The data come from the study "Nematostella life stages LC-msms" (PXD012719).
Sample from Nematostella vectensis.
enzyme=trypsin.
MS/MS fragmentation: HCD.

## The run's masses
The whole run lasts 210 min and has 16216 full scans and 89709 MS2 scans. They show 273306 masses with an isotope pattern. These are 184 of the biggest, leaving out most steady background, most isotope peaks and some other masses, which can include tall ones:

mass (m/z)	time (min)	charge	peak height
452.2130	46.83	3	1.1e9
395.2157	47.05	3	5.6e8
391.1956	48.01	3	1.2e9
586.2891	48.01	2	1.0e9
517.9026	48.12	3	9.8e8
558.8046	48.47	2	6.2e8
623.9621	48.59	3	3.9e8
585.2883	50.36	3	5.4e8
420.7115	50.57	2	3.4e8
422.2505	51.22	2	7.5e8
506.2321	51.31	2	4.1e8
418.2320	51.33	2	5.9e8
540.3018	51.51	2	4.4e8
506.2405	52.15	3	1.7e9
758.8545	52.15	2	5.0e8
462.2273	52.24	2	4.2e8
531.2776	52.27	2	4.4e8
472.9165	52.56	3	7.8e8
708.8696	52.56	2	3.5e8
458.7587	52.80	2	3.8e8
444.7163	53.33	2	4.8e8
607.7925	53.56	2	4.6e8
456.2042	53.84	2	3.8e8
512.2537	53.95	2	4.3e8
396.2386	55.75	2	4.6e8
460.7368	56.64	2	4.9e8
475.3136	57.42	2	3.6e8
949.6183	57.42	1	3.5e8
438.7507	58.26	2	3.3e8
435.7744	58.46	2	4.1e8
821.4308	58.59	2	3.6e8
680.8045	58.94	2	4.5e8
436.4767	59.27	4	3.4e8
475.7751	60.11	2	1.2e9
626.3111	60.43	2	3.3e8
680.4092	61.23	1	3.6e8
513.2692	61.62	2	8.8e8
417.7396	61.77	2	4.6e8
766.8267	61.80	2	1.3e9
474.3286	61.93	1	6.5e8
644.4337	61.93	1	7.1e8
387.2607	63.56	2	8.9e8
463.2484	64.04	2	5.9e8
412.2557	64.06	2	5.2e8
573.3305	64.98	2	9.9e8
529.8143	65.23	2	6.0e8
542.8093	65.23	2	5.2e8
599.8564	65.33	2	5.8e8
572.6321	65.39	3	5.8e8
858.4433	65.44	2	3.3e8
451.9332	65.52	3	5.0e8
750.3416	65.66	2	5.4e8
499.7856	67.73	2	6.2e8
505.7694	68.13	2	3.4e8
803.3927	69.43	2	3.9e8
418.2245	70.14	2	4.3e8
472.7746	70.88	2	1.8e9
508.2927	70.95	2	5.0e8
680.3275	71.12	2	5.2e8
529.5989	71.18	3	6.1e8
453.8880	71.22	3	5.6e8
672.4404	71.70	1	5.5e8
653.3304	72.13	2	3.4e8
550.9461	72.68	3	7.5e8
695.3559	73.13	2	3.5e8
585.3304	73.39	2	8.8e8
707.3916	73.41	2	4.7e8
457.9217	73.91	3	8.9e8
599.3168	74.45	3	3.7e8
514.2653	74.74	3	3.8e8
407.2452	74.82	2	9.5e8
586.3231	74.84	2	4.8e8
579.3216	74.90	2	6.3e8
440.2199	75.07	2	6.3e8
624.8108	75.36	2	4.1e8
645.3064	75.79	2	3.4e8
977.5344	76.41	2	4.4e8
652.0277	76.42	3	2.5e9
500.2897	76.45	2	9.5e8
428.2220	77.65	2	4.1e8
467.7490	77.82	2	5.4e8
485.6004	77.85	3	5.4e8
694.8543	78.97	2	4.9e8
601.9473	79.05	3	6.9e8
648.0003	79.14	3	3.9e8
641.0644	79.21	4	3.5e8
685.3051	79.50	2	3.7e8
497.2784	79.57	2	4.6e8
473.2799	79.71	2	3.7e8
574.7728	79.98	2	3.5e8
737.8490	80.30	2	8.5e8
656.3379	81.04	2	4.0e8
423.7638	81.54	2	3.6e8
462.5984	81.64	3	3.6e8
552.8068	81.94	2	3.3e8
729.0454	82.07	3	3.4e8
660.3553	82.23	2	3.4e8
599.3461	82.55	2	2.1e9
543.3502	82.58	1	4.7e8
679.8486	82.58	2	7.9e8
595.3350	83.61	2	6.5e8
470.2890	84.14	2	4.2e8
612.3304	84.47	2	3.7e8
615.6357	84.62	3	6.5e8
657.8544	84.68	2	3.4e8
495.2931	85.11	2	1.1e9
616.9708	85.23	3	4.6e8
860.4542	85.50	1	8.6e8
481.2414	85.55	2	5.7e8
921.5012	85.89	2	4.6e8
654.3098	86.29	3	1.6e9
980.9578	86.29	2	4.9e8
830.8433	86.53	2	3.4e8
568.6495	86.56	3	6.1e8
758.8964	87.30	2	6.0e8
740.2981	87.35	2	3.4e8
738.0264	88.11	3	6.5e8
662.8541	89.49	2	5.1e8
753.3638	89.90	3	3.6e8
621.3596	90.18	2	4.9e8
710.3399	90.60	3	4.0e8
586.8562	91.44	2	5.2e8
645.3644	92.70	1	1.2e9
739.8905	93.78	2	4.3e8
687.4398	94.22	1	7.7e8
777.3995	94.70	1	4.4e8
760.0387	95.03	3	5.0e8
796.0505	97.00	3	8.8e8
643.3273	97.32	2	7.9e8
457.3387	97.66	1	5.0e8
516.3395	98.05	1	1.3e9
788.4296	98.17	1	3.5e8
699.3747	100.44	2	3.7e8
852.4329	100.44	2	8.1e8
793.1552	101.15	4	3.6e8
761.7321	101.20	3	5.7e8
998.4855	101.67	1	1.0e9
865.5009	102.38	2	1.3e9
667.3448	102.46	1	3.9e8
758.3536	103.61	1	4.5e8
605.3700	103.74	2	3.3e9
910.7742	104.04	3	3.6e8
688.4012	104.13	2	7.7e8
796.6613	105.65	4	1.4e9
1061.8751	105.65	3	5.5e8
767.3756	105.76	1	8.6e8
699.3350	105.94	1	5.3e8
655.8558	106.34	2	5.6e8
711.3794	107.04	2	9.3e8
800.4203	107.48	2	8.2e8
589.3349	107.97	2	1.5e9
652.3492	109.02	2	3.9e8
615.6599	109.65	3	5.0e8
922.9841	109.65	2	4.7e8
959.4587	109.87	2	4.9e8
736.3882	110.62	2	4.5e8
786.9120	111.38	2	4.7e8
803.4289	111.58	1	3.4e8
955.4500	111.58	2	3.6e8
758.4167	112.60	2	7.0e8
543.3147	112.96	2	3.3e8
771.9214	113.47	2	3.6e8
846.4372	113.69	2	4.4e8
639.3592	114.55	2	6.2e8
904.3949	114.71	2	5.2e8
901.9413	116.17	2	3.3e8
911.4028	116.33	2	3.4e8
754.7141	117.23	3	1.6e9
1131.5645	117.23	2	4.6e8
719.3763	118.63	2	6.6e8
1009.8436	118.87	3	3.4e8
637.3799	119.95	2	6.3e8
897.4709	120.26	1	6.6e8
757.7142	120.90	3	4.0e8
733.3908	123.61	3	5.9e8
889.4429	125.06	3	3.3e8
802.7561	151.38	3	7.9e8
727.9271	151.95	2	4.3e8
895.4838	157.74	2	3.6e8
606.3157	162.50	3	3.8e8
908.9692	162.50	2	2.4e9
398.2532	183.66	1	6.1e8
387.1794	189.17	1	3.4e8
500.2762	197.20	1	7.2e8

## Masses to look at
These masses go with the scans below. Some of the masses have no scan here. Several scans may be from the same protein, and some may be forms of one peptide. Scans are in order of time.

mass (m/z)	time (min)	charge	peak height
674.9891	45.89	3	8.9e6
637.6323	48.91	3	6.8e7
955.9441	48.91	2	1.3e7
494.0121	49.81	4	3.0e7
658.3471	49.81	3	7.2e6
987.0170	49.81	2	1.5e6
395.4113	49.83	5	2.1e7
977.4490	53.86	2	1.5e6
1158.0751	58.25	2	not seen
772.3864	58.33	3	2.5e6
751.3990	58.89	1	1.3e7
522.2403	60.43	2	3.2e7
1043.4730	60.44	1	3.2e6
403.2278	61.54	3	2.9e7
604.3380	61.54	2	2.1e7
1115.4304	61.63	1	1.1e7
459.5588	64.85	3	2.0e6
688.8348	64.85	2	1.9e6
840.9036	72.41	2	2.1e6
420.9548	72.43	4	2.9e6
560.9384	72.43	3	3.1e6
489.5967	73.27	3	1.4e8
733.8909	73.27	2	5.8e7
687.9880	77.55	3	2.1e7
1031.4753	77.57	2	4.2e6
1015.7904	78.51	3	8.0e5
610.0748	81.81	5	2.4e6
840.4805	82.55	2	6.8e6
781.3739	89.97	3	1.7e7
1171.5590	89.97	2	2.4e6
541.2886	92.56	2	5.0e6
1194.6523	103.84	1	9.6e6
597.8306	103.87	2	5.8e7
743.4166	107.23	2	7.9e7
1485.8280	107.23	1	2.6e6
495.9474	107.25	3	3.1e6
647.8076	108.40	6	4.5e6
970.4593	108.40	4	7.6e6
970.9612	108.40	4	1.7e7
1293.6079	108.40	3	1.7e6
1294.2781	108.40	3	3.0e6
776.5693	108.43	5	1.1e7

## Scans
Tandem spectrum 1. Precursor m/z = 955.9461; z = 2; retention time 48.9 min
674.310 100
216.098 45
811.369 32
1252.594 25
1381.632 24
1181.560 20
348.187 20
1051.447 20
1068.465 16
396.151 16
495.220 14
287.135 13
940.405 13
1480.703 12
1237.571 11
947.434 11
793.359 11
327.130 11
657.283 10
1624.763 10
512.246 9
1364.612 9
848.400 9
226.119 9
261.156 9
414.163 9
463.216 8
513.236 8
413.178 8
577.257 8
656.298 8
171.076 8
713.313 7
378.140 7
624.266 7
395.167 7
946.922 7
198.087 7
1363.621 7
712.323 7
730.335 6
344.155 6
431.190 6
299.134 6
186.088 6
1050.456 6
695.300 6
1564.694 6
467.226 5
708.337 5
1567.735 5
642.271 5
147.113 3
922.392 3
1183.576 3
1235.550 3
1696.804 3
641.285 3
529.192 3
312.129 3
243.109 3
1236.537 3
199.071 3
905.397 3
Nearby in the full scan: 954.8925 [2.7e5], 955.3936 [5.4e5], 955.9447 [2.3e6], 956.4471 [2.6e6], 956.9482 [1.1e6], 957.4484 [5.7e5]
Best match: TNAGSVEAIQEHPNDSNK
Assignment confidence: 99%
Annotation: 147.113 y(1) | 186.088 int NA | 198.087 b(2)-H2O | 199.071 b(2)-NH3 | 216.098 b(2) | 243.109 int NAG | 261.156 y(2) | 287.135 b(3) | 327.130 b(4)-NH3 | 344.155 b(4) | 348.187 y(3) | 395.167 int QEH | 413.178 b(5)-H2O | 414.163 b(5)-NH3 | 431.190 b(5) | 463.216 y(4) | 512.246 b(6)-H2O | 513.236 b(6)-NH3 | 577.257 y(5) | 641.285 b(7)-H2O | 642.271 b(7)-NH3 | 656.298 y(6)-H2O | 657.283 y(6)-NH3 | 674.310 y(6) | 712.323 b(8)-H2O | 713.313 b(8)-NH3 | 730.335 b(8) | 793.359 y(7)-H2O | 811.369 y(7) | 848.400 y(16)^2+ | 922.392 y(8)-H2O | 940.405 y(8) | 947.434 prec-NH3^2+ | 1050.456 y(9)-H2O | 1051.447 y(9)-NH3 | 1068.465 y(9) | 1181.560 y(10) | 1237.571 b(12) | 1252.594 y(11) | 1363.621 y(12)-H2O | 1364.612 y(12)-NH3 | 1381.632 y(12) | 1480.703 y(13) | 1567.735 y(14) | 1624.763 y(15)

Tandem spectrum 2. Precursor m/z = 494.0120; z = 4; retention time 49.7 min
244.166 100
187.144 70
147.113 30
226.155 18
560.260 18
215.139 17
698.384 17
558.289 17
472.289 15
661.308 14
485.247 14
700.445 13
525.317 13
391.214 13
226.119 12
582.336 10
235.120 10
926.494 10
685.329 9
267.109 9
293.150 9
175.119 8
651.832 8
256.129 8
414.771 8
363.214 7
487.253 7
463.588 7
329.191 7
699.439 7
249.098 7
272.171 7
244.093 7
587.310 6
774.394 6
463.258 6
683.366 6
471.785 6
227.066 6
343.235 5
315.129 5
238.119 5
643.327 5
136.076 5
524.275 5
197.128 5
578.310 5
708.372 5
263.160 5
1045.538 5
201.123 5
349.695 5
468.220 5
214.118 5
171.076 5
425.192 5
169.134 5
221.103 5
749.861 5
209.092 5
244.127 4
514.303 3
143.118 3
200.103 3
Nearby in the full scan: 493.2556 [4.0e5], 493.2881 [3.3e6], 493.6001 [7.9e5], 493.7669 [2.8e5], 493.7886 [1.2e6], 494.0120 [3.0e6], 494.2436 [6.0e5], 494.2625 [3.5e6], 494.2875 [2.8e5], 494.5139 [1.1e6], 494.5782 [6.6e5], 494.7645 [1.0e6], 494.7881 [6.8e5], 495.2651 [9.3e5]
Best match: TIEHGFPHKPSALAQDPK
Assignment confidence: 90%
Annotation: 147.113 y(1) | 187.144 a(2) | 197.128 b(2)-H2O | 200.103 int AQ | 215.139 b(2) | 226.155 y(2)-H2O | 235.120 int PH | 238.119 int PSA-H2O | 244.093 int QD | 244.127 y(4)^2+ | 244.166 y(2) | 249.098 int EH-H2O | 256.129 int PSA | 267.109 int EH | 315.129 int AQD | 363.214 int PHK | 487.253 y(4) | 524.275 b(9)^2+ | 558.289 y(5) | 643.327 b(12)-NH3^2+ | 651.832 b(12)^2+ | 685.329 b(6) | 708.372 b(13)^2+ | 926.494 y(9)

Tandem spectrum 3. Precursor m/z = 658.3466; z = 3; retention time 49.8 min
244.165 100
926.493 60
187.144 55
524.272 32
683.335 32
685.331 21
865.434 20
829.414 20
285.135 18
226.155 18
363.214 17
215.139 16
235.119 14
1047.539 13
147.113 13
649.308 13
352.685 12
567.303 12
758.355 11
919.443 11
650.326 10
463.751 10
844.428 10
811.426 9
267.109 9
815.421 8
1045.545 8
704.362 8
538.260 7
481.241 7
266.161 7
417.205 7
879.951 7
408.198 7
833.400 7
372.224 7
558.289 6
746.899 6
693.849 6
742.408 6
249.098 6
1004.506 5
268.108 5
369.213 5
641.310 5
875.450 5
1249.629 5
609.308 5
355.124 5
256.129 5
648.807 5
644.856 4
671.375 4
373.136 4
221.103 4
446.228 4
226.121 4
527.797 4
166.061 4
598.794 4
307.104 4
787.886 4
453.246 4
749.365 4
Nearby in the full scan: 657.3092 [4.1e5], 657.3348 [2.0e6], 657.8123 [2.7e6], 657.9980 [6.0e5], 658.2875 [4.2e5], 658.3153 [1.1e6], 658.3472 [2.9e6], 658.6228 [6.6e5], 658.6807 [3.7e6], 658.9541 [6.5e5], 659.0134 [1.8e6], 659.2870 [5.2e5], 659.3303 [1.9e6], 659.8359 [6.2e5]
The same neutral mass as scan 2, at another charge and at about the same time. Shared peaks include that scan's b(2), b(6), b(9)^2+, y(1), y(2), y(5) and y(9).
Best match: TIEHGFPHKPSALAQDPK
Assignment confidence: 99%
Annotation: 147.113 y(1) | 187.144 a(2) | 215.139 b(2) | 226.155 y(2)-H2O | 235.119 int PH | 244.165 y(2) | 249.098 int EH-H2O | 256.129 int PSA | 266.161 int HK | 267.109 int EH | 363.214 int PHK | 369.213 int PSAL | 453.246 a(4) | 463.751 y(9)^2+ | 481.241 b(4) | 524.272 b(9)^2+ | 527.797 y(10)^2+ | 538.260 b(5) | 558.289 y(5) | 644.856 y(12)^2+ | 671.375 y(6) | 685.331 b(6) | 742.408 y(7) | 746.899 y(14)^2+ | 811.426 y(8)-H2O | 815.421 y(15)^2+ | 865.434 b(16)^2+ | 879.951 y(16)^2+ | 919.443 b(8) | 926.493 y(9) | 1047.539 b(9)

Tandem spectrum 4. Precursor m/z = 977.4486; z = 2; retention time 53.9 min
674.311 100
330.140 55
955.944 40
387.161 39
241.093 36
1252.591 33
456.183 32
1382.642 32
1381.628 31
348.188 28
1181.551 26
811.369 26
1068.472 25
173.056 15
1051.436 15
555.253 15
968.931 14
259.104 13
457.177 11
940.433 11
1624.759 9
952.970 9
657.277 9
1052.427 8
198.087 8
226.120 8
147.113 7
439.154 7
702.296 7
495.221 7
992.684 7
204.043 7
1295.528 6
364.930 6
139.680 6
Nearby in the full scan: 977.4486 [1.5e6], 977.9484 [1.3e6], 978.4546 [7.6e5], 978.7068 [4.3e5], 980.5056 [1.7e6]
Relative to scan 1, this peptide measures about 43.01 Da heavier. The peaks in common include that scan's y(3), y(6), y(7), y(9), y(10), y(11), y(12) and y(15). Moved by the same mass: scan 1's b(2) to 259.104, b(3) to 330.140, b(4) to 387.161.
Best match: [Carbamyl]-TNAGSVEAIQEHPNDSNK
Assignment confidence: 90%
Annotation: 147.113 y(1) | 241.093 b(2)-H2O | 259.104 b(2) | 330.140 b(3) | 348.188 y(3) | 387.161 b(4) | 456.183 b(5)-H2O | 555.253 b(6)-H2O | 657.277 y(6)-NH3 | 674.311 y(6) | 702.296 b(7) | 811.369 y(7) | 968.931 prec-NH3^2+ | 1051.436 y(9)-NH3 | 1068.472 y(9) | 1181.551 y(10) | 1252.591 y(11) | 1381.628 y(12) | 1382.642 y(12) 13C | 1624.759 y(15)

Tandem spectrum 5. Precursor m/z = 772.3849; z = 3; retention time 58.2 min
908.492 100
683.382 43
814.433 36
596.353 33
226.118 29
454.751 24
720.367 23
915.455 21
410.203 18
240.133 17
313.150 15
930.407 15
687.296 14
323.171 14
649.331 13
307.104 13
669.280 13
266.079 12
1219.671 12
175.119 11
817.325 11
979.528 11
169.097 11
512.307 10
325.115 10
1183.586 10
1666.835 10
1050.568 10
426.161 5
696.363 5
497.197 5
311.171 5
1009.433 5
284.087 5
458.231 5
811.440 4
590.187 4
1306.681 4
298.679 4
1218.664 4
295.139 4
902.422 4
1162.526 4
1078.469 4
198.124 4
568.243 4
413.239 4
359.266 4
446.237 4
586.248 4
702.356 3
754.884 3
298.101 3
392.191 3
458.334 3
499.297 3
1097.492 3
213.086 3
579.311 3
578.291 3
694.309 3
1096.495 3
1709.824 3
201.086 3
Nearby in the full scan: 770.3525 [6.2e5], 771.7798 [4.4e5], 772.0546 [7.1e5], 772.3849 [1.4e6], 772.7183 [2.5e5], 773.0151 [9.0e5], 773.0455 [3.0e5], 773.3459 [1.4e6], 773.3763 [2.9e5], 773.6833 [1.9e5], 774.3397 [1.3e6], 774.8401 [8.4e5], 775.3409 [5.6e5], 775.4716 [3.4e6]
Best match: EGEAGAATPPQSPAAAPQSPPVQR via the M+1 peak
Assignment confidence: 90%
Annotation: 169.097 int PA | 175.119 y(1) | 198.124 int PQ-CO | 201.086 int EA | 226.118 int PQ | 240.133 int PAA | 295.139 int PQS-H2O | 298.101 b(3)-H2O | 298.679 y(5)^2+ | 311.171 int PAAA | 313.150 int PQS | 323.171 int PPQ | 410.203 int PPQS | 426.161 b(5)-H2O | 446.237 y(8)-NH3^2+ | 454.751 y(8)^2+ | 497.197 b(6)-H2O | 499.297 y(4) | 568.243 b(7)-H2O | 578.291 int PPQSPA | 586.248 b(7) | 596.353 y(5) | 669.280 b(8)-H2O | 683.382 y(6) | 687.296 b(8) | 811.440 y(7) | 814.433 y(16)^2+ | 908.492 y(8) | 979.528 y(9) | 1050.568 y(10) | 1078.469 b(12)-H2O | 1096.495 b(12) | 1097.492 b(12) 13C | 1218.664 y(12) | 1219.671 y(12) 13C

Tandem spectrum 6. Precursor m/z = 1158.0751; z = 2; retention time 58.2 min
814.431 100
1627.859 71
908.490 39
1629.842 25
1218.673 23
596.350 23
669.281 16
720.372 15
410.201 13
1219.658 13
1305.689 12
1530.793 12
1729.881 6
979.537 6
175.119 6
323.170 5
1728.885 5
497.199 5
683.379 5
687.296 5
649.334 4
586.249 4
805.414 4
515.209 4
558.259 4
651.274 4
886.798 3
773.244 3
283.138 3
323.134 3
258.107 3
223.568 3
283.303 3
Best match: EGEAGAATPPQSPAAAPQSPPVQR via the M+1 peak
Assignment confidence: 90%
Annotation: 175.119 y(1) | 258.107 int GEA | 323.170 int PPQ | 410.201 int PPQS | 497.199 b(6)-H2O | 515.209 b(6) | 586.249 b(7) | 596.350 y(5) | 669.281 b(8)-H2O | 683.379 y(6) | 687.296 b(8) | 805.414 y(16)-H2O^2+ | 814.431 y(16)^2+ | 908.490 y(8) | 979.537 y(9) | 1218.673 y(12) | 1305.689 y(13) | 1530.793 y(15) | 1627.859 y(16) | 1728.885 y(17) | 1729.881 y(17) 13C

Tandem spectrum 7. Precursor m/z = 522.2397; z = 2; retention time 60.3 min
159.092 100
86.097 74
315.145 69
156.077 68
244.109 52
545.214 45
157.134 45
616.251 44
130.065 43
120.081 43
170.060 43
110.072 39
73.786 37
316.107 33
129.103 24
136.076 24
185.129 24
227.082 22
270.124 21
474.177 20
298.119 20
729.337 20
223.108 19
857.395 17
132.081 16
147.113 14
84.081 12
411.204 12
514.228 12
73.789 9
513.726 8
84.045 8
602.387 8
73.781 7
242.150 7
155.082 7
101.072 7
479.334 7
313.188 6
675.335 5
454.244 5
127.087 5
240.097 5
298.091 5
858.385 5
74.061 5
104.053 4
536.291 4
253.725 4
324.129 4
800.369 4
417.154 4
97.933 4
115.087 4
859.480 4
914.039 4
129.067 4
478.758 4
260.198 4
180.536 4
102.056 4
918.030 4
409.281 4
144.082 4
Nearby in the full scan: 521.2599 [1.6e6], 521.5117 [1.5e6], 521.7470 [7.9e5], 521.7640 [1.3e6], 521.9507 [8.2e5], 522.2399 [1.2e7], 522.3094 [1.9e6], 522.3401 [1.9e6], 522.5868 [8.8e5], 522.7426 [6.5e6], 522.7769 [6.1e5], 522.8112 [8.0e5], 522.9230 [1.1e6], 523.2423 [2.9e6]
Best match: WGALAAGTC[Carbamidomethyl]H
Assignment confidence: 99%
Annotation: 74.061 immonium T | 86.097 immonium L/I | 101.072 int GA-CO | 110.072 immonium H | 129.067 int GA | 156.077 y(1) | 157.134 int AL-CO | 159.092 immonium W | 185.129 int AL | 242.150 int GAL | 244.109 b(2) | 313.188 int GALA | 315.145 b(3) | 316.107 y(2) | 417.154 y(3) | 474.177 y(4) | 513.726 prec-NH3^2+ | 545.214 y(5) | 616.251 y(6) | 729.337 y(7) | 800.369 y(8) | 857.395 y(9)

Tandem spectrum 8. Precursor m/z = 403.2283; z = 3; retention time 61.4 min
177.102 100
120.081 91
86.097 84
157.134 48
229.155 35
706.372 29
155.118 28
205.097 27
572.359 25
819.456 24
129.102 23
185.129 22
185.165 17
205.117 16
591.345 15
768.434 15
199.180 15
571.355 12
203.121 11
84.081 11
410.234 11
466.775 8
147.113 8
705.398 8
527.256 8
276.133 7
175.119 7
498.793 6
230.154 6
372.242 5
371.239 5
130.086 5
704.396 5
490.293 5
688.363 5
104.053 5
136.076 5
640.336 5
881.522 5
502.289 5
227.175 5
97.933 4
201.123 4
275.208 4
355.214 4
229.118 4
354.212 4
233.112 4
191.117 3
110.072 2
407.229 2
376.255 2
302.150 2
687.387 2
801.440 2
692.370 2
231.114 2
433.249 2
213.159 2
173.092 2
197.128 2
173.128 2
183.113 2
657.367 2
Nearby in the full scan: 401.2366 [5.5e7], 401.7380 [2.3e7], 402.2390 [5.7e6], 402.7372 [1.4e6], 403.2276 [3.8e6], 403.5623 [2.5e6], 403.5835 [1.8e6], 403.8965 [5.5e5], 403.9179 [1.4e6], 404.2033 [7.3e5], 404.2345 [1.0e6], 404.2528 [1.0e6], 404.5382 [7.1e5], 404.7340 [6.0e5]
Best match: GFALLDTNTKK
Assignment confidence: 99%
Annotation: 84.081 immonium K-NH3 | 86.097 immonium L/I | 120.081 immonium F | 129.102 y(1)-H2O | 130.086 y(1)-NH3 | 147.113 y(1) | 157.134 int AL-CO | 177.102 a(2) | 185.129 int AL | 199.180 int LL-CO | 201.123 int LD-CO | 205.097 b(2) | 227.175 int LL | 229.118 int LD | 275.208 y(2) | 276.133 b(3) | 376.255 y(3) | 410.234 y(7)^2+ | 466.775 y(8)^2+ | 490.293 y(4) | 502.289 y(9)^2+ | 591.345 y(5) | 688.363 y(6)-H2O | 706.372 y(6) | 801.440 y(7)-H2O | 819.456 y(7)

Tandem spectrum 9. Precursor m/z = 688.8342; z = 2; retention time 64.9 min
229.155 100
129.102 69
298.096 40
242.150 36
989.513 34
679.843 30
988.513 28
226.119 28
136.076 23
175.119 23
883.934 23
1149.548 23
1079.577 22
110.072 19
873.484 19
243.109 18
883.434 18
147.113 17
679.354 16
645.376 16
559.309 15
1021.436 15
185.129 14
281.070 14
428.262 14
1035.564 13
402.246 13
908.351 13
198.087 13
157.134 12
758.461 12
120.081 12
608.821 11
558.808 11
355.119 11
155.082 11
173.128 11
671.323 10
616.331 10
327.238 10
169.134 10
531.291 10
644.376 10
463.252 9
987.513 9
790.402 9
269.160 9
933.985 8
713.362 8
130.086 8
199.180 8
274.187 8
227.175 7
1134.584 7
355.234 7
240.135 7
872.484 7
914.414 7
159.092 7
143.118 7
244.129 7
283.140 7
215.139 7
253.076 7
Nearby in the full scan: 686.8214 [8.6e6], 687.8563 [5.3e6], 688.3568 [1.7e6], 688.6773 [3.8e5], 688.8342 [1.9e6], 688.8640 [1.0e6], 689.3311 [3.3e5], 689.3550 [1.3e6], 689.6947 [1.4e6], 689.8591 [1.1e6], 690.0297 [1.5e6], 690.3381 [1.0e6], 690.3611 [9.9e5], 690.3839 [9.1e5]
Best match: C[Carbamidomethyl]HGFALLDTNTK
Assignment confidence: 85%
Next best: anything else (prob. 15%)
Annotation: 110.072 immonium H | 120.081 immonium F | 129.102 y(1)-H2O | 130.086 y(1)-NH3 | 147.113 y(1) | 298.096 b(2) | 355.119 b(3) | 463.252 y(4) | 531.291 y(10)-H2O^2+ | 608.821 y(11)^2+ | 914.414 b(8) | 1079.577 y(10)

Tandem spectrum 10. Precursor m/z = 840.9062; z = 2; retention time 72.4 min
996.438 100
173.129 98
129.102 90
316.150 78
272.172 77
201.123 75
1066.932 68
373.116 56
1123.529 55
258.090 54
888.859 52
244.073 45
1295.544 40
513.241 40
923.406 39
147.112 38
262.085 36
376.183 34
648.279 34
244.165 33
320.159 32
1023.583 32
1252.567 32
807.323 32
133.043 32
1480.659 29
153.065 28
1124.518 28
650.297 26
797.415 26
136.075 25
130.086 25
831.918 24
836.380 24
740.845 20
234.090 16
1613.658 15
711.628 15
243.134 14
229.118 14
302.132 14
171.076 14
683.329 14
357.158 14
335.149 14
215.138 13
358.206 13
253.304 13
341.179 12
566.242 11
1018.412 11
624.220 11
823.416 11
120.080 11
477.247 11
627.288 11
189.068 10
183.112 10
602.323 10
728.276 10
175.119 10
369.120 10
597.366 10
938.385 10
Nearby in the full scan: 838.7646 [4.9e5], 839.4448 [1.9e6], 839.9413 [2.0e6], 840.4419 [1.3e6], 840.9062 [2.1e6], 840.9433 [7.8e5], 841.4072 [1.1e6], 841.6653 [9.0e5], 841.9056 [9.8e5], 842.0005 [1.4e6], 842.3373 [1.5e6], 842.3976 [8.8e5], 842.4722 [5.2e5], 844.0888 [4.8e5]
Best match: SIDLESLSWHHGGDK
Assignment confidence: 99%
Annotation: 129.102 y(1)-H2O | 130.086 y(1)-NH3 | 147.112 y(1) | 173.129 a(2) | 183.112 b(2)-H2O | 201.123 b(2) | 302.132 y(3)-NH3 | 316.150 b(3) | 376.183 y(4) | 513.241 y(5) | 627.288 b(6)-H2O | 650.297 y(6) | 683.329 y(12)^2+ | 740.845 y(13)^2+ | 836.380 y(7) | 923.406 y(8) | 1123.529 y(10) | 1252.567 y(11) | 1480.659 y(13)

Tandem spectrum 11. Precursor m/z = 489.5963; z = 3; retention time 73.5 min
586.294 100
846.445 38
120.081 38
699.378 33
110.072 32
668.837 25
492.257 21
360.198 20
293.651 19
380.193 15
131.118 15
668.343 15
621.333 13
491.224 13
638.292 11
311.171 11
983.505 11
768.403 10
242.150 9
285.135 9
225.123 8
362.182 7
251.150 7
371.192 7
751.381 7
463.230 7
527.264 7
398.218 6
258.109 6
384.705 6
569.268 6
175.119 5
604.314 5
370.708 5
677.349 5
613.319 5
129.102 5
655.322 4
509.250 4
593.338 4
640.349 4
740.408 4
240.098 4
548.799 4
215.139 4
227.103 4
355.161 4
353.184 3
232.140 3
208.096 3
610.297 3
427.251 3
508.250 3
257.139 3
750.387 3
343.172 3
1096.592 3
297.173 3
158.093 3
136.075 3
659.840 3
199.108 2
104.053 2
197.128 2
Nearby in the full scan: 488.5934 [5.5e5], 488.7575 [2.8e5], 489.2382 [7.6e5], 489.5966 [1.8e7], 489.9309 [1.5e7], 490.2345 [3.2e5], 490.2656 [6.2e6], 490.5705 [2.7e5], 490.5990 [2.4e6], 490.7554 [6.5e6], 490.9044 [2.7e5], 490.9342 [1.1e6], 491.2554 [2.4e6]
Best match: IQELHFLPEQGR
Assignment confidence: 99%
Annotation: 110.072 immonium H | 120.081 immonium F | 158.093 y(1)-NH3 | 175.119 y(1) | 199.108 int PE-CO | 225.123 b(2)-NH3 | 227.103 int PE | 232.140 y(2) | 240.098 int QE-H2O | 242.150 b(2) | 251.150 int LH | 258.109 int QE | 285.135 y(5)-NH3^2+ | 293.651 y(5)^2+ | 311.171 b(5)^2+ | 343.172 y(3)-NH3 | 353.184 b(3)-H2O | 355.161 int PEQ | 360.198 y(3) | 362.182 int ELH-H2O | 371.192 b(3) | 380.193 int ELH | 384.705 b(6)^2+ | 398.218 int LHF | 492.257 y(8)^2+ | 508.250 int QELH | 527.264 int ELHF | 548.799 y(9)^2+ | 569.268 y(5)-NH3 | 586.294 y(5) | 593.338 a(5) | 604.314 b(5)-NH3 | 613.319 y(10)^2+ | 621.333 b(5) | 668.343 y(11)-H2O^2+ | 668.837 y(11)-NH3^2+ | 677.349 y(11)^2+ | 699.378 y(6) | 740.408 a(6) | 750.387 b(6)-H2O | 751.381 b(6)-NH3 | 768.403 b(6) | 846.445 y(7) | 983.505 y(8) | 1096.592 y(9)

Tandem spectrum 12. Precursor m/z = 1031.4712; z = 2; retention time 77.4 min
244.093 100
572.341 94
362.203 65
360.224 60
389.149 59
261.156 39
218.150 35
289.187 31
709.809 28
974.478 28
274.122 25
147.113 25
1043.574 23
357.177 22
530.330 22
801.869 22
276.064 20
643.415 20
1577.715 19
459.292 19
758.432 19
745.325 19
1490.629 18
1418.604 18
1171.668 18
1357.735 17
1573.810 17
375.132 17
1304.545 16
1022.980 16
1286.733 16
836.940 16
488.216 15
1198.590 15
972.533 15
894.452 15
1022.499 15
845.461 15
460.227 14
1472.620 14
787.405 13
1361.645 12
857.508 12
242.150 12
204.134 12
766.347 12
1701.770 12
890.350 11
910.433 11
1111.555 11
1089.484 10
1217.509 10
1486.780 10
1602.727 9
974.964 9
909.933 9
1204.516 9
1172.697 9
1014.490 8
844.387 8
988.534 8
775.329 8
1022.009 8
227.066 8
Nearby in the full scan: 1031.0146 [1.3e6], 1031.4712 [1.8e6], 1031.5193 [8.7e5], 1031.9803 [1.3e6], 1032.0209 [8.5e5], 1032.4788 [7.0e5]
Best match: DQIQSEYSHESWPITGGK
Assignment confidence: 90%
Annotation: 147.113 y(1) | 204.134 y(2) | 227.066 b(2)-NH3 | 242.150 int QI | 244.093 b(2) | 261.156 y(3) | 357.177 b(3) | 362.203 y(4) | 572.341 y(6) | 844.387 y(15)-H2O^2+ | 845.461 y(8) | 909.933 y(16)^2+ | 910.433 y(16)^2+ 13C | 1022.980 prec-NH3^2+ | 1111.555 y(10) | 1198.590 y(11) | 1217.509 b(10) | 1304.545 b(11) | 1361.645 y(12) | 1472.620 b(12)-H2O | 1490.629 b(12) | 1577.715 y(14)
Probably co-isolated: IC[Carbamidomethyl]DVSEADKADVDIAVAAAK/2 at m/z 1031.02, with 218.150 y(2) | 274.122 b(2) | 289.187 y(3) | 360.224 y(4) | 389.149 b(3) | 459.292 y(5) | 488.216 b(4) | 530.330 y(6) | 643.415 y(7) | 775.329 b(7) | 857.508 y(9) | 890.350 b(8) | 972.533 y(10) | 1043.574 y(11) | 1089.484 b(10) | 1171.668 y(12) | 1204.516 b(11) | 1357.735 y(14) | 1418.604 b(13) | 1486.780 y(15) | 1573.810 y(16) | 1602.727 b(15)

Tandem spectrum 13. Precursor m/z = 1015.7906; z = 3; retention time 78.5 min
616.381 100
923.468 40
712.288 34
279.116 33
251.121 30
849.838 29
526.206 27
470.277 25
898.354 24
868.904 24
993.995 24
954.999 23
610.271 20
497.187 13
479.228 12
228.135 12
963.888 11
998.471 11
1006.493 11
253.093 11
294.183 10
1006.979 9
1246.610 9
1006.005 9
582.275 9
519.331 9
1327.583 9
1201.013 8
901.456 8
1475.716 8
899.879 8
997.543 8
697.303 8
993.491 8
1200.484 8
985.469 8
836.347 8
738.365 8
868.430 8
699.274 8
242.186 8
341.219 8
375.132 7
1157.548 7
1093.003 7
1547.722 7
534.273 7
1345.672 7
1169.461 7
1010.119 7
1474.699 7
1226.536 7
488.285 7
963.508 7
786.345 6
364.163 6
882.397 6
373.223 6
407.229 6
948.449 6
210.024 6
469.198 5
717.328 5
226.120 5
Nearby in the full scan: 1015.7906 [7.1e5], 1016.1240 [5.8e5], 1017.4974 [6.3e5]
Best match: MFISDHEGHDNGTQEVEEEGWPPFKK via the M+2 peak
Assignment confidence: 90%
Annotation: 251.121 a(2) | 279.116 b(2) | 373.223 int PFK | 470.277 int PPFK | 479.228 b(4) | 519.331 y(4) | 616.381 y(5) | 712.288 b(13)-H2O^2+ | 849.838 b(15)^2+ | 963.888 b(17)^2+ | 1169.461 b(10) | 1246.610 y(10) | 1345.672 y(11) | 1474.699 y(12)

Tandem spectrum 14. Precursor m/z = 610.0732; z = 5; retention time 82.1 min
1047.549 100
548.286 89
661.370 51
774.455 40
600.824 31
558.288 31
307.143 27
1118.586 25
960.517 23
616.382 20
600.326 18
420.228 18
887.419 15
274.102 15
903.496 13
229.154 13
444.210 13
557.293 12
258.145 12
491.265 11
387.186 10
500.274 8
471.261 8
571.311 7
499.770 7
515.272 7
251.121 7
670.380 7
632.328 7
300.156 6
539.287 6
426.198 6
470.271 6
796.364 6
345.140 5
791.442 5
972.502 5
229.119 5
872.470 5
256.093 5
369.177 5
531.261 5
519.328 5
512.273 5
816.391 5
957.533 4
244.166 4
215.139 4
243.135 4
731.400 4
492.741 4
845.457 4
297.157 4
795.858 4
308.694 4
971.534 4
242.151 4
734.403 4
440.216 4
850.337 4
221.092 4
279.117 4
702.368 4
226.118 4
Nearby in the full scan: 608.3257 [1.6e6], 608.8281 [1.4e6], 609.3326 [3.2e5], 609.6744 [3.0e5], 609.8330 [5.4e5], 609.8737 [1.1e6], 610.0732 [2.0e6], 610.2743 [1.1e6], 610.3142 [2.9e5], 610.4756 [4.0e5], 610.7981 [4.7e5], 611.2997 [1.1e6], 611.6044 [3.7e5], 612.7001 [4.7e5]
Best match: MFISDHEGHDN[Deamidated]GTQEVEEEGWPPFKK via the M+2 peak
Assignment confidence: 55%
Next best: anything else (prob. 45%)
Annotation: 251.121 a(2) | 279.117 b(2) | 308.694 y(5)^2+ | 519.328 y(4) | 616.382 y(5) | 850.337 b(15)^2+

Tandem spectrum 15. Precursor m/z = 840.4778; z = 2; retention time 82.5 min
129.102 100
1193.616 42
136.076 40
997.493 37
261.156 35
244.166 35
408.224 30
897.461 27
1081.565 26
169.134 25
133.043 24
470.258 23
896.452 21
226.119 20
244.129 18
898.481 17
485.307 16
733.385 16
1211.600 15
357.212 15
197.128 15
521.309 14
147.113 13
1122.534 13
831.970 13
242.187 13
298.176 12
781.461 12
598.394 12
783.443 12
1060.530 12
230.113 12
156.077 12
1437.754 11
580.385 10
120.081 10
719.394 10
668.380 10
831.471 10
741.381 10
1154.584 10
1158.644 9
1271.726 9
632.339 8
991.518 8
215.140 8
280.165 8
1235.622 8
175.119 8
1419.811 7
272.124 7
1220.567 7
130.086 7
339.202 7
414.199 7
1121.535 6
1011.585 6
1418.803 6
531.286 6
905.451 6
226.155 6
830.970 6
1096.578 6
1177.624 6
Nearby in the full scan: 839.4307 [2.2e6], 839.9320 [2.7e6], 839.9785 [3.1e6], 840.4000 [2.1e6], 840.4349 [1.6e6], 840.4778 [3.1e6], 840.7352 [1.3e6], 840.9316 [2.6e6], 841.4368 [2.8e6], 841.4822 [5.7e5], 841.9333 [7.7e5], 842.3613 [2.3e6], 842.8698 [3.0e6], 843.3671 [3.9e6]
Best match: IKDKLGQDLFLFNK via the M+1 peak
Assignment confidence: 99%
Annotation: 120.081 immonium F | 129.102 y(1)-H2O | 130.086 y(1)-NH3 | 147.113 y(1) | 242.187 b(2) | 244.129 y(2)-NH3 | 261.156 y(2) | 339.202 b(3)-H2O | 357.212 b(3) | 408.224 y(3) | 414.199 int LGQD | 485.307 b(4) | 521.309 y(4) | 580.385 b(5)-H2O | 598.394 b(5) | 668.380 y(5) | 719.394 y(12)^2+ | 781.461 y(6) | 783.443 y(13)^2+ | 830.970 prec-H2O^2+ | 831.471 prec-NH3^2+ | 831.970 prec-NH3^2+ 13C | 1011.585 b(9) | 1081.565 y(9) | 1158.644 b(10) | 1177.624 y(10)-NH3 | 1271.726 b(11) | 1418.803 b(12) | 1419.811 b(12) 13C

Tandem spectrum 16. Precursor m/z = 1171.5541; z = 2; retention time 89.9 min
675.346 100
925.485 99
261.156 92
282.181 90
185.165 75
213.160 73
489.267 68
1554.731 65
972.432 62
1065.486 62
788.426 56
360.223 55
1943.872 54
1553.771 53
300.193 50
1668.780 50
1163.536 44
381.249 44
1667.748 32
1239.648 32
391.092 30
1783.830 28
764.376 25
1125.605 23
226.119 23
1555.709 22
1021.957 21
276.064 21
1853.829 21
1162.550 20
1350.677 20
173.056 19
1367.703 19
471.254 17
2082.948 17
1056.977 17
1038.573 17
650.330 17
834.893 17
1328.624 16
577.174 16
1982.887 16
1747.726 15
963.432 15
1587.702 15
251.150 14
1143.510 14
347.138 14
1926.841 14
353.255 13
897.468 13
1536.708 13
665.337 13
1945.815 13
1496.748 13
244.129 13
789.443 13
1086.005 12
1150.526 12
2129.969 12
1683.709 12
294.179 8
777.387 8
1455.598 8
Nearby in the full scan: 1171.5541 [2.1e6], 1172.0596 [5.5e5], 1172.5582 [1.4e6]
Best match: VISVC[Carbamidomethyl]DDGEQNSIHLWEVNK
Assignment confidence: 99%
Annotation: 173.056 int DG | 185.165 a(2) | 213.160 b(2) | 244.129 y(2)-NH3 | 251.150 int IH | 261.156 y(2) | 276.064 int C[Carbamidomethyl]D | 282.181 b(3)-H2O | 300.193 b(3) | 347.138 int SVC[Carbamidomethyl] | 360.223 y(3) | 381.249 b(4)-H2O | 391.092 int C[Carbamidomethyl]DD | 471.254 y(4)-H2O | 489.267 y(4) | 675.346 y(5) | 777.387 y(13)^2+ | 788.426 y(6) | 834.893 y(14)^2+ | 925.485 y(7) | 963.432 y(16)-H2O^2+ | 972.432 y(16)^2+ | 1021.957 y(17)^2+ | 1038.573 y(8) | 1056.977 y(18)-NH3^2+ | 1065.486 y(18)^2+ | 1125.605 y(9) | 1162.550 prec-H2O^2+ | 1239.648 y(10) | 1350.677 y(11)-NH3 | 1367.703 y(11) | 1496.748 y(12) | 1553.771 y(13) | 1667.748 b(15) | 1668.780 y(14) | 1783.830 y(15) | 1853.829 b(16) | 1926.841 y(16)-NH3 | 1943.872 y(16) | 1982.887 b(17) | 2129.969 y(18)

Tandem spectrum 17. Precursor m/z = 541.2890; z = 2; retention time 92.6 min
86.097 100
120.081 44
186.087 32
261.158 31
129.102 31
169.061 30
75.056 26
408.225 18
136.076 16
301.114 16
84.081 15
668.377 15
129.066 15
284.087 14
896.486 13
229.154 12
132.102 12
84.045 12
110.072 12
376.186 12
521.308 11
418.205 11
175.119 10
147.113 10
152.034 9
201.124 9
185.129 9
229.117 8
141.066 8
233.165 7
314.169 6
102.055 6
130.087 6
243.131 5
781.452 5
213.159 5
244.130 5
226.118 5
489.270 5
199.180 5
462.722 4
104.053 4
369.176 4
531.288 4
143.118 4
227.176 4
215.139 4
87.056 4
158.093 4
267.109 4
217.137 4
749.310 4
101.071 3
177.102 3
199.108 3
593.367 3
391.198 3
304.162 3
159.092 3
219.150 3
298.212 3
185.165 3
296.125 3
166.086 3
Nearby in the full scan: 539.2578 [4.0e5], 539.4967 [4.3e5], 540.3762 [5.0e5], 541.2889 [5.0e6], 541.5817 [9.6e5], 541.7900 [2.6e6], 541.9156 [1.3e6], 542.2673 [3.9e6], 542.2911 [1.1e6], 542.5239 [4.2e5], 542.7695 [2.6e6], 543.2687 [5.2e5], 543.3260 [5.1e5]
Best match: GQDLFLFNK
Assignment confidence: 99%
Annotation: 84.045 immonium Q-NH3 | 84.081 immonium K-NH3 | 86.097 immonium L/I | 87.056 immonium N | 101.071 immonium Q | 120.081 immonium F | 129.102 y(1)-H2O | 130.087 y(1)-NH3 | 147.113 y(1) | 158.093 a(2) | 169.061 b(2)-NH3 | 186.087 b(2) | 201.124 int DL-CO | 229.117 int DL | 244.130 y(2)-NH3 | 261.158 y(2) | 284.087 b(3)-NH3 | 301.114 b(3) | 376.186 int DLF | 391.198 y(3)-NH3 | 408.225 y(3) | 489.270 int DLFL | 521.308 y(4) | 668.377 y(5) | 896.486 y(7)

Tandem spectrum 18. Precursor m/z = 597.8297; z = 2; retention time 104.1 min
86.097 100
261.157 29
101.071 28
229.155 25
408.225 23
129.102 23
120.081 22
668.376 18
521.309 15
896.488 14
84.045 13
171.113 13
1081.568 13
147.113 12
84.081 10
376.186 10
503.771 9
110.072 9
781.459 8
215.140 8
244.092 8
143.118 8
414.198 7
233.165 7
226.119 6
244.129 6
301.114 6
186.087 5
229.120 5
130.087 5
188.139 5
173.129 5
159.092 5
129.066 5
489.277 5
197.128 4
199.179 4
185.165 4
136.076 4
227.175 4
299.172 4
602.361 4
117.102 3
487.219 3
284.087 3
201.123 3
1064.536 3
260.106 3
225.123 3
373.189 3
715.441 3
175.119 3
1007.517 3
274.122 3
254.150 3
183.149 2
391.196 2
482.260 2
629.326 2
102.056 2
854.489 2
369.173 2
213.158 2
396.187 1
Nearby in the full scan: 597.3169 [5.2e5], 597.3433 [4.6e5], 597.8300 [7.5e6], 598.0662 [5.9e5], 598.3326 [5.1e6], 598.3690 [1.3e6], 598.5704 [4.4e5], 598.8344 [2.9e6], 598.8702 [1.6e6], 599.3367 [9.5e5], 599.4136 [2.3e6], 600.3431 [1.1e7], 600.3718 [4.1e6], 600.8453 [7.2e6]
Relative to scan 17, the neutral mass is about 113.08 Da heavier. The peaks in common include scan 17's y(1), y(2), y(3), y(4), y(5) and y(7). Shifted by that mass: that scan's b(2) to 299.172 (b(3) here), b(3) to 414.198 (b(4) here).
Best match: LGQDLFLFNK
Assignment confidence: 99%
Annotation: 84.045 immonium Q-NH3 | 84.081 immonium K-NH3 | 86.097 immonium L/I | 101.071 immonium Q | 120.081 immonium F | 129.102 y(1)-H2O | 130.087 y(1)-NH3 | 143.118 a(2) | 147.113 y(1) | 171.113 b(2) | 186.087 int GQ | 201.123 int DL-CO | 229.120 int DL | 244.092 int QD | 244.129 y(2)-NH3 | 261.157 y(2) | 299.172 b(3) | 301.114 int GQD | 376.186 int DLF | 391.196 y(3)-NH3 | 396.187 b(4)-H2O | 408.225 y(3) | 414.198 b(4) | 503.771 y(8)-H2O^2+ | 521.309 y(4) | 668.376 y(5) | 781.459 y(6) | 896.488 y(7) | 1007.517 y(8)-NH3 | 1064.536 y(9)-NH3 | 1081.568 y(9)

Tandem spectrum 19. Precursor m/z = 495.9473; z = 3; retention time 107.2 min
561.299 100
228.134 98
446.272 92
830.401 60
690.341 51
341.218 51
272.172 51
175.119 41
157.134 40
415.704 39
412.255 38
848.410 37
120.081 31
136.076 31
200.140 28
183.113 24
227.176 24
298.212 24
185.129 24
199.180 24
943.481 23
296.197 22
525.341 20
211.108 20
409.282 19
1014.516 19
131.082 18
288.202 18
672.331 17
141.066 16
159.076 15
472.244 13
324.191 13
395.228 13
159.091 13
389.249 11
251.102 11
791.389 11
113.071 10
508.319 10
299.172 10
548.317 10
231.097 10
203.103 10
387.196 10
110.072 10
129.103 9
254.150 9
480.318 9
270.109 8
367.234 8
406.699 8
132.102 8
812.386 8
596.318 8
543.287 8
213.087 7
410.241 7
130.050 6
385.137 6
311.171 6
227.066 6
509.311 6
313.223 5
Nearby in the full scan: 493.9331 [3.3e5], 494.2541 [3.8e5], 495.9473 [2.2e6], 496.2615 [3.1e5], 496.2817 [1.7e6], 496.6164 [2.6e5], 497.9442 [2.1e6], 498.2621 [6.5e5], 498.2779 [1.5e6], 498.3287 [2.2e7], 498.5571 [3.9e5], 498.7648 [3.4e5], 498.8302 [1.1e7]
Best match: LNLLAIGTEDGTLR
Assignment confidence: 99%
Annotation: 131.082 int GT-CO | 141.066 int GT-H2O | 157.134 int LA-CO | 159.076 int GT | 175.119 y(1) | 185.129 int LA | 199.180 int LL-CO | 200.140 a(2) | 203.103 int TE-CO | 211.108 b(2)-NH3 | 213.087 int TE-H2O | 227.176 int LL | 228.134 b(2) | 231.097 int TE | 288.202 y(2) | 298.212 int LLA | 313.223 a(3) | 324.191 b(3)-NH3 | 341.218 b(3) | 387.196 y(7)-H2O^2+ | 389.249 y(3) | 412.255 int NLLA | 415.704 y(8)-H2O^2+ | 446.272 y(4) | 472.244 y(9)-H2O^2+ | 525.341 b(5) | 543.287 y(5)-H2O | 561.299 y(5) | 672.331 y(6)-H2O | 690.341 y(6) | 791.389 y(7) | 830.401 y(8)-H2O | 848.410 y(8) | 943.481 y(9)-H2O | 1014.516 y(10)-H2O

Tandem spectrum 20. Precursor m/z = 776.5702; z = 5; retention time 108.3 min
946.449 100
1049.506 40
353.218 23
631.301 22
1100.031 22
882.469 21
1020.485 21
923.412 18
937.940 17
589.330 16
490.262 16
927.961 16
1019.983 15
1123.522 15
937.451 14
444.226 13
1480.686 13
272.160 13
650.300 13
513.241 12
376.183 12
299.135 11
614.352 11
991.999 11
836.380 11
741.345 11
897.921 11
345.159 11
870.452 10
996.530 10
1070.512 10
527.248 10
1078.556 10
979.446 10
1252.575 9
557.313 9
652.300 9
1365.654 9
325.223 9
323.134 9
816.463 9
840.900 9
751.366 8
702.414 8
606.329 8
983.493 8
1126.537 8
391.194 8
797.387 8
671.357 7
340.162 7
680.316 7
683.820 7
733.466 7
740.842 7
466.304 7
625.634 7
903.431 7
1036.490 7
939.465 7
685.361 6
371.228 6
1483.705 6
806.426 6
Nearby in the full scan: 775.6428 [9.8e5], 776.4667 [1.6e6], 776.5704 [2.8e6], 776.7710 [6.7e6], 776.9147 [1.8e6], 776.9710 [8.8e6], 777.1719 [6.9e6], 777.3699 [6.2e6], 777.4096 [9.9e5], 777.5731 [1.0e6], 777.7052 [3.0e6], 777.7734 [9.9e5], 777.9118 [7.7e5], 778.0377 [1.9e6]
Relative to scan 10, this peptide measures about 2198.02 Da heavier. Recurring here: scan 10's y(5), y(6), y(7), y(8), y(10), y(11), y(13) and y(13)^2+.
Best match: GLTVLWNHESC[Carbamidomethyl]SVQQTFPNSIDLESLSWHHGGDK
Assignment confidence: 99%
Annotation: 272.160 b(3) | 299.135 int PNS | 353.218 b(4)-H2O | 371.228 b(4) | 376.183 y(4) | 466.304 b(5)-H2O | 513.241 y(5) | 527.248 int PNSID | 631.301 y(17)^3+ | 650.300 y(6) | 680.316 y(18)^3+ | 683.820 b(12)-H2O^2+ | 740.842 y(13)^2+ | 741.345 y(13)^2+ 13C | 797.387 y(14)^2+ | 836.380 y(7) | 840.900 y(15)^2+ | 897.921 y(16)^2+ | 923.412 y(8) | 937.451 y(17)-H2O^2+ | 937.940 y(17)-NH3^2+ | 946.449 y(17)^2+ | 1019.983 y(18)^2+ | 1020.485 y(18)^2+ 13C | 1036.490 y(9) | 1070.512 y(19)^2+ | 1123.522 y(10) | 1252.575 y(11) | 1365.654 y(12) | 1480.686 y(13) | 1483.705 b(13)

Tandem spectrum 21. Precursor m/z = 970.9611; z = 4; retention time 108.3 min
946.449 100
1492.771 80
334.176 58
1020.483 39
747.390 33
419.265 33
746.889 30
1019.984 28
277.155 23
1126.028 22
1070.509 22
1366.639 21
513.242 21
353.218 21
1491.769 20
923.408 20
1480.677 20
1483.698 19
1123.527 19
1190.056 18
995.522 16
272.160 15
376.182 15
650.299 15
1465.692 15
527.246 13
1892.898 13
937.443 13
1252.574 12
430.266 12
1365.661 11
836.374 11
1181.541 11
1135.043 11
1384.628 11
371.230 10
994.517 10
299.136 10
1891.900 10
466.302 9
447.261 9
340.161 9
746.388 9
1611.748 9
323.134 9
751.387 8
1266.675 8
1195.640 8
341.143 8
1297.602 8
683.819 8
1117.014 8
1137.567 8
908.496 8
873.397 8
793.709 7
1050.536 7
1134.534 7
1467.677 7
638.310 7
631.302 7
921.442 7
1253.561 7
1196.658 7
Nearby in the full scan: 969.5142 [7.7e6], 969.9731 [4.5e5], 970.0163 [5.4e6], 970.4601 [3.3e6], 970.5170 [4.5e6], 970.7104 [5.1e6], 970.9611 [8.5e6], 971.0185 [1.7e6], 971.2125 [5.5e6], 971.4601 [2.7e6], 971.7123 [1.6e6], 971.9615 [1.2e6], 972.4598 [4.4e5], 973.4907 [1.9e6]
Best match: GLTVLWNHESC[Carbamidomethyl]SVQQTFPNSIDLESLSWHHGGDK via the M+2 peak
Assignment confidence: 98%
Annotation: 272.160 b(3) | 299.136 int PNS | 353.218 b(4)-H2O | 371.230 b(4) | 376.182 y(4) | 466.302 b(5)-H2O | 513.242 y(5) | 527.246 int PNSID | 631.302 y(17)^3+ | 650.299 y(6) | 683.819 b(12)-H2O^2+ | 836.374 y(7) | 923.408 y(8) | 937.443 y(17)-H2O^2+ | 946.449 y(17)^2+ | 1019.984 y(18)^2+ | 1020.483 y(18)^2+ 13C | 1050.536 b(9) | 1070.509 y(19)^2+ | 1123.527 y(10) | 1126.028 y(20)-NH3^2+ | 1134.534 y(20)^2+ | 1135.043 y(20)^2+ 13C | 1137.567 b(10) | 1190.056 y(21)-NH3^2+ | 1252.574 y(11) | 1297.602 b(11) | 1365.661 y(12) | 1384.628 b(12) | 1465.692 b(13)-H2O | 1480.677 y(13) | 1483.698 b(13) | 1611.748 b(14) | 1891.900 y(17) | 1892.898 y(17) 13C

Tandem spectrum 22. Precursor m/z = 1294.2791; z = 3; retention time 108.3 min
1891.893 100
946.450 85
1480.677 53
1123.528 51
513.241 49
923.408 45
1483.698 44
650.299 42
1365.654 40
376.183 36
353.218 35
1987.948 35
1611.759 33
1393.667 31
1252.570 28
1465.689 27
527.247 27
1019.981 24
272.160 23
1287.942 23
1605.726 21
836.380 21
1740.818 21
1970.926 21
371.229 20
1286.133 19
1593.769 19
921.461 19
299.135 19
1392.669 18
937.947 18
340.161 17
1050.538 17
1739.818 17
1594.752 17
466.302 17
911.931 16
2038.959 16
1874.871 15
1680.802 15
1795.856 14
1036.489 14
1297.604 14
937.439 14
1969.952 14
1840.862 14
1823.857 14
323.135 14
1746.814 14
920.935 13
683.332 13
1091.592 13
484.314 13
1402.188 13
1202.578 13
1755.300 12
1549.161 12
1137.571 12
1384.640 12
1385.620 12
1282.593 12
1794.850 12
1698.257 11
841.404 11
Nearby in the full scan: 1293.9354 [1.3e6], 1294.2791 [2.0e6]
Best match: GLTVLWNHESC[Carbamidomethyl]SVQQTFPNSIDLESLSWHHGGDK via the M+2 peak
Assignment confidence: 99%
Annotation: 272.160 b(3) | 299.135 int PNS | 353.218 b(4)-H2O | 371.229 b(4) | 376.183 y(4) | 466.302 b(5)-H2O | 484.314 b(5) | 513.241 y(5) | 527.247 int PNSID | 650.299 y(6) | 683.332 y(12)^2+ | 836.380 y(7) | 911.931 b(16)-H2O^2+ | 920.935 b(16)^2+ | 923.408 y(8) | 937.439 y(17)-H2O^2+ | 937.947 y(17)-H2O^2+ 13C | 946.450 y(17)^2+ | 1019.981 y(18)^2+ | 1036.489 y(9) | 1050.538 b(9) | 1123.528 y(10) | 1137.571 b(10) | 1252.570 y(11) | 1287.942 prec-NH3^3+ | 1297.604 b(11) | 1365.654 y(12) | 1384.640 b(12) | 1465.689 b(13)-H2O | 1480.677 y(13) | 1483.698 b(13) | 1593.769 y(14) | 1611.759 b(14) | 1680.802 y(15) | 1698.257 y(29)^2+ | 1739.818 b(15) | 1740.818 b(15) 13C | 1794.850 y(16) | 1795.856 y(16) 13C | 1840.862 b(16) | 1874.871 y(17)-NH3 | 1891.893 y(17) | 1987.948 b(17) | 2038.959 y(18)

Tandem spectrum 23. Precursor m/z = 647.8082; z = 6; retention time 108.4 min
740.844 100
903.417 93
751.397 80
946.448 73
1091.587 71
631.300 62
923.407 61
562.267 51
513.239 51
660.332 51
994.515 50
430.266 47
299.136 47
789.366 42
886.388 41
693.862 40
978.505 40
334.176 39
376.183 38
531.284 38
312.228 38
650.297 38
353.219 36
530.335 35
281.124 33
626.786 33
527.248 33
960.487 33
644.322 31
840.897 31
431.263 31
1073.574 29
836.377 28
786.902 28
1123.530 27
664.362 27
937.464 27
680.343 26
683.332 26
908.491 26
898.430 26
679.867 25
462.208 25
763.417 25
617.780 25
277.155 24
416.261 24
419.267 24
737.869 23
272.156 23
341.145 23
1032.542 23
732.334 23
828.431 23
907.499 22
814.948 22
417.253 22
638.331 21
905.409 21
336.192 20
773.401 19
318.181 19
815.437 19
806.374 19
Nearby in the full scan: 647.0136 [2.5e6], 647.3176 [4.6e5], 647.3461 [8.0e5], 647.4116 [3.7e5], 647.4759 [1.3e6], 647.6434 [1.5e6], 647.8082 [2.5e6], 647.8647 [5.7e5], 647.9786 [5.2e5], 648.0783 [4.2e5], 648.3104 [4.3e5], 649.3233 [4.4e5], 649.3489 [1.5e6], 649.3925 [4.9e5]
Best match: GLTVLWN[Deamidated]HESC[Carbamidomethyl]SVQQTFPNSIDLESLSWHHGGDK via the M+2 peak
Assignment confidence: 30%
Next best: GLTVLWNHESC[Carbamidomethyl]SVQQTFPNSIDLESLSWHHGGDK via the M+3 peak (prob. 30%); GLTVLWNHESC[Carbamidomethyl]SVQQ[Deamidated]TFPNSIDLESLSWHHGGDK via the M+2 peak (prob. 15%); GLTVLWNHESC[Carbamidomethyl]SVQ[Deamidated]QTFPNSIDLESLSWHHGGDK via the M+2 peak (prob. 10%); anything else (prob. 15%)
The 1 Da shift has two readings: isotope or deamidation.
Annotation for the leading candidate: 272.156 b(3) | 281.124 int PNS-H2O | 299.136 int PNS | 353.219 b(4)-H2O | 376.183 y(4) | 462.208 y(8)^2+ | 513.239 y(5) | 562.267 y(10)^2+ | 617.780 y(11)-H2O^2+ | 626.786 y(11)^2+ | 631.300 y(17)^3+ | 650.297 y(6) | 683.332 y(12)^2+ | 732.334 y(13)-NH3^2+ | 740.844 y(13)^2+ | 836.377 y(7) | 840.897 y(15)^2+ | 923.407 y(8) | 946.448 y(17)^2+ | 1123.530 y(10)

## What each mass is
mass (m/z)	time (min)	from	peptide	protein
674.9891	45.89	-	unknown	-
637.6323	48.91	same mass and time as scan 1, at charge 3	TNAGSVEAIQEHPNDSNK	Lethal giant larvae homologue 2 domain-containing protein (A7RKR7)
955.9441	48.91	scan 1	TNAGSVEAIQEHPNDSNK	Lethal giant larvae homologue 2 domain-containing protein (A7RKR7)
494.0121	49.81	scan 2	TIEHGFPHKPSALAQDPK	Lethal giant larvae homologue 2 domain-containing protein (A7RKR7)
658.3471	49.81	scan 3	TIEHGFPHKPSALAQDPK	Lethal giant larvae homologue 2 domain-containing protein (A7RKR7)
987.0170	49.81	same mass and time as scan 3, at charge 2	TIEHGFPHKPSALAQDPK	Lethal giant larvae homologue 2 domain-containing protein (A7RKR7)
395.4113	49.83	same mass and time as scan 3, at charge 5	TIEHGFPHKPSALAQDPK	Lethal giant larvae homologue 2 domain-containing protein (A7RKR7)
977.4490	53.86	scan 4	[Carbamyl]-TNAGSVEAIQEHPNDSNK	Lethal giant larvae homologue 2 domain-containing protein (A7RKR7)
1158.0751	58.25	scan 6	EGEAGAATPPQSPAAAPQSPPVQR via the M+1 peak	Lethal giant larvae homologue 2 domain-containing protein (A7RKR7)
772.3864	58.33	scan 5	EGEAGAATPPQSPAAAPQSPPVQR via the M+1 peak	Lethal giant larvae homologue 2 domain-containing protein (A7RKR7)
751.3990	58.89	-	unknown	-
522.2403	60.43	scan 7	WGALAAGTC[Carbamidomethyl]H	Lethal giant larvae homologue 2 domain-containing protein (A7RKR7)
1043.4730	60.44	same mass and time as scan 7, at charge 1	WGALAAGTC[Carbamidomethyl]H	Lethal giant larvae homologue 2 domain-containing protein (A7RKR7)
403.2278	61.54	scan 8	GFALLDTNTKK	Lethal giant larvae homologue 2 domain-containing protein (A7RKR7)
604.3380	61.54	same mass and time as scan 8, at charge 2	GFALLDTNTKK	Lethal giant larvae homologue 2 domain-containing protein (A7RKR7)
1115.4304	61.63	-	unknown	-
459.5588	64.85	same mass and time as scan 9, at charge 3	C[Carbamidomethyl]HGFALLDTNTK	Lethal giant larvae homologue 2 domain-containing protein (A7RKR7)
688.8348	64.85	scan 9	C[Carbamidomethyl]HGFALLDTNTK	Lethal giant larvae homologue 2 domain-containing protein (A7RKR7)
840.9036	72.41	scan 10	SIDLESLSWHHGGDK	Lethal giant larvae homologue 2 domain-containing protein (A7RKR7)
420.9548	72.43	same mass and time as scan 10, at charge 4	SIDLESLSWHHGGDK	Lethal giant larvae homologue 2 domain-containing protein (A7RKR7)
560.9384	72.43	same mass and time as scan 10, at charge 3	SIDLESLSWHHGGDK	Lethal giant larvae homologue 2 domain-containing protein (A7RKR7)
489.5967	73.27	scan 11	IQELHFLPEQGR	Lethal giant larvae homologue 2 domain-containing protein (A7RKR7)
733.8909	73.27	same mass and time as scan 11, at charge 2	IQELHFLPEQGR	Lethal giant larvae homologue 2 domain-containing protein (A7RKR7)
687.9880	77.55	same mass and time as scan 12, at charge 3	DQIQSEYSHESWPITGGK	Lethal giant larvae homologue 2 domain-containing protein (A7RKR7)
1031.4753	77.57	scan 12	DQIQSEYSHESWPITGGK	Lethal giant larvae homologue 2 domain-containing protein (A7RKR7)
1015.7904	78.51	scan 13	MFISDHEGHDNGTQEVEEEGWPPFKK via the M+2 peak	Lethal giant larvae homologue 2 domain-containing protein (A7RKR7)
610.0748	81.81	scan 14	MFISDHEGHDN[Deamidated]GTQEVEEEGWPPFKK via the M+2 peak (uncertain)	Lethal giant larvae homologue 2 domain-containing protein (A7RKR7), if the peptide is right
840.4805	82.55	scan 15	IKDKLGQDLFLFNK via the M+1 peak	Lethal giant larvae homologue 2 domain-containing protein (A7RKR7)
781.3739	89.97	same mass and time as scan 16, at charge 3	VISVC[Carbamidomethyl]DDGEQNSIHLWEVNK	Lethal giant larvae homologue 2 domain-containing protein (A7RKR7)
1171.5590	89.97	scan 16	VISVC[Carbamidomethyl]DDGEQNSIHLWEVNK	Lethal giant larvae homologue 2 domain-containing protein (A7RKR7)
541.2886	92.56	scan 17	GQDLFLFNK	Lethal giant larvae homologue 2 domain-containing protein (A7RKR7)
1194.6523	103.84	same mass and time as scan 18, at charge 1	LGQDLFLFNK	Lethal giant larvae homologue 2 domain-containing protein (A7RKR7)
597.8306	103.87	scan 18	LGQDLFLFNK	Lethal giant larvae homologue 2 domain-containing protein (A7RKR7)
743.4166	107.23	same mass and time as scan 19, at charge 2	LNLLAIGTEDGTLR	Lethal giant larvae homologue 2 domain-containing protein (A7RKR7)
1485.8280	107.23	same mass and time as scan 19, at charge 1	LNLLAIGTEDGTLR	Lethal giant larvae homologue 2 domain-containing protein (A7RKR7)
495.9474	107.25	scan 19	LNLLAIGTEDGTLR	Lethal giant larvae homologue 2 domain-containing protein (A7RKR7)
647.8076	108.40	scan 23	GLTVLWN[Deamidated]HESC[Carbamidomethyl]SVQQTFPNSIDLESLSWHHGGDK via the M+2 peak (uncertain)	Lethal giant larvae homologue 2 domain-containing protein (A7RKR7)
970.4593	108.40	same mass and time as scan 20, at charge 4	GLTVLWNHESC[Carbamidomethyl]SVQQTFPNSIDLESLSWHHGGDK	Lethal giant larvae homologue 2 domain-containing protein (A7RKR7)
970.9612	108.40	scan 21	GLTVLWNHESC[Carbamidomethyl]SVQQTFPNSIDLESLSWHHGGDK via the M+2 peak	Lethal giant larvae homologue 2 domain-containing protein (A7RKR7)
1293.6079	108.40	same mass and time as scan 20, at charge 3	GLTVLWNHESC[Carbamidomethyl]SVQQTFPNSIDLESLSWHHGGDK	Lethal giant larvae homologue 2 domain-containing protein (A7RKR7)
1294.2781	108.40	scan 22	GLTVLWNHESC[Carbamidomethyl]SVQQTFPNSIDLESLSWHHGGDK via the M+2 peak	Lethal giant larvae homologue 2 domain-containing protein (A7RKR7)
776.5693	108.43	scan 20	GLTVLWNHESC[Carbamidomethyl]SVQQTFPNSIDLESLSWHHGGDK	Lethal giant larvae homologue 2 domain-containing protein (A7RKR7)

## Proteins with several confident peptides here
- Scans 1, 2, 3, 4, 5, 6, 7, 8, 9, 10, 11, 12, 13, 15, 16, 17, 18, 19, 20, 21, 22 and 23: 16 peptides of Lethal giant larvae homologue 2 domain-containing protein (NEMVEDRAFT_v1g85009, A7RKR7). These scans cover residues 17-62, 81-112, 186-203, 211-244, 406-423, 465-490, 598-618 and 671-694 of its 920 residues. Scan 14 may belong here too.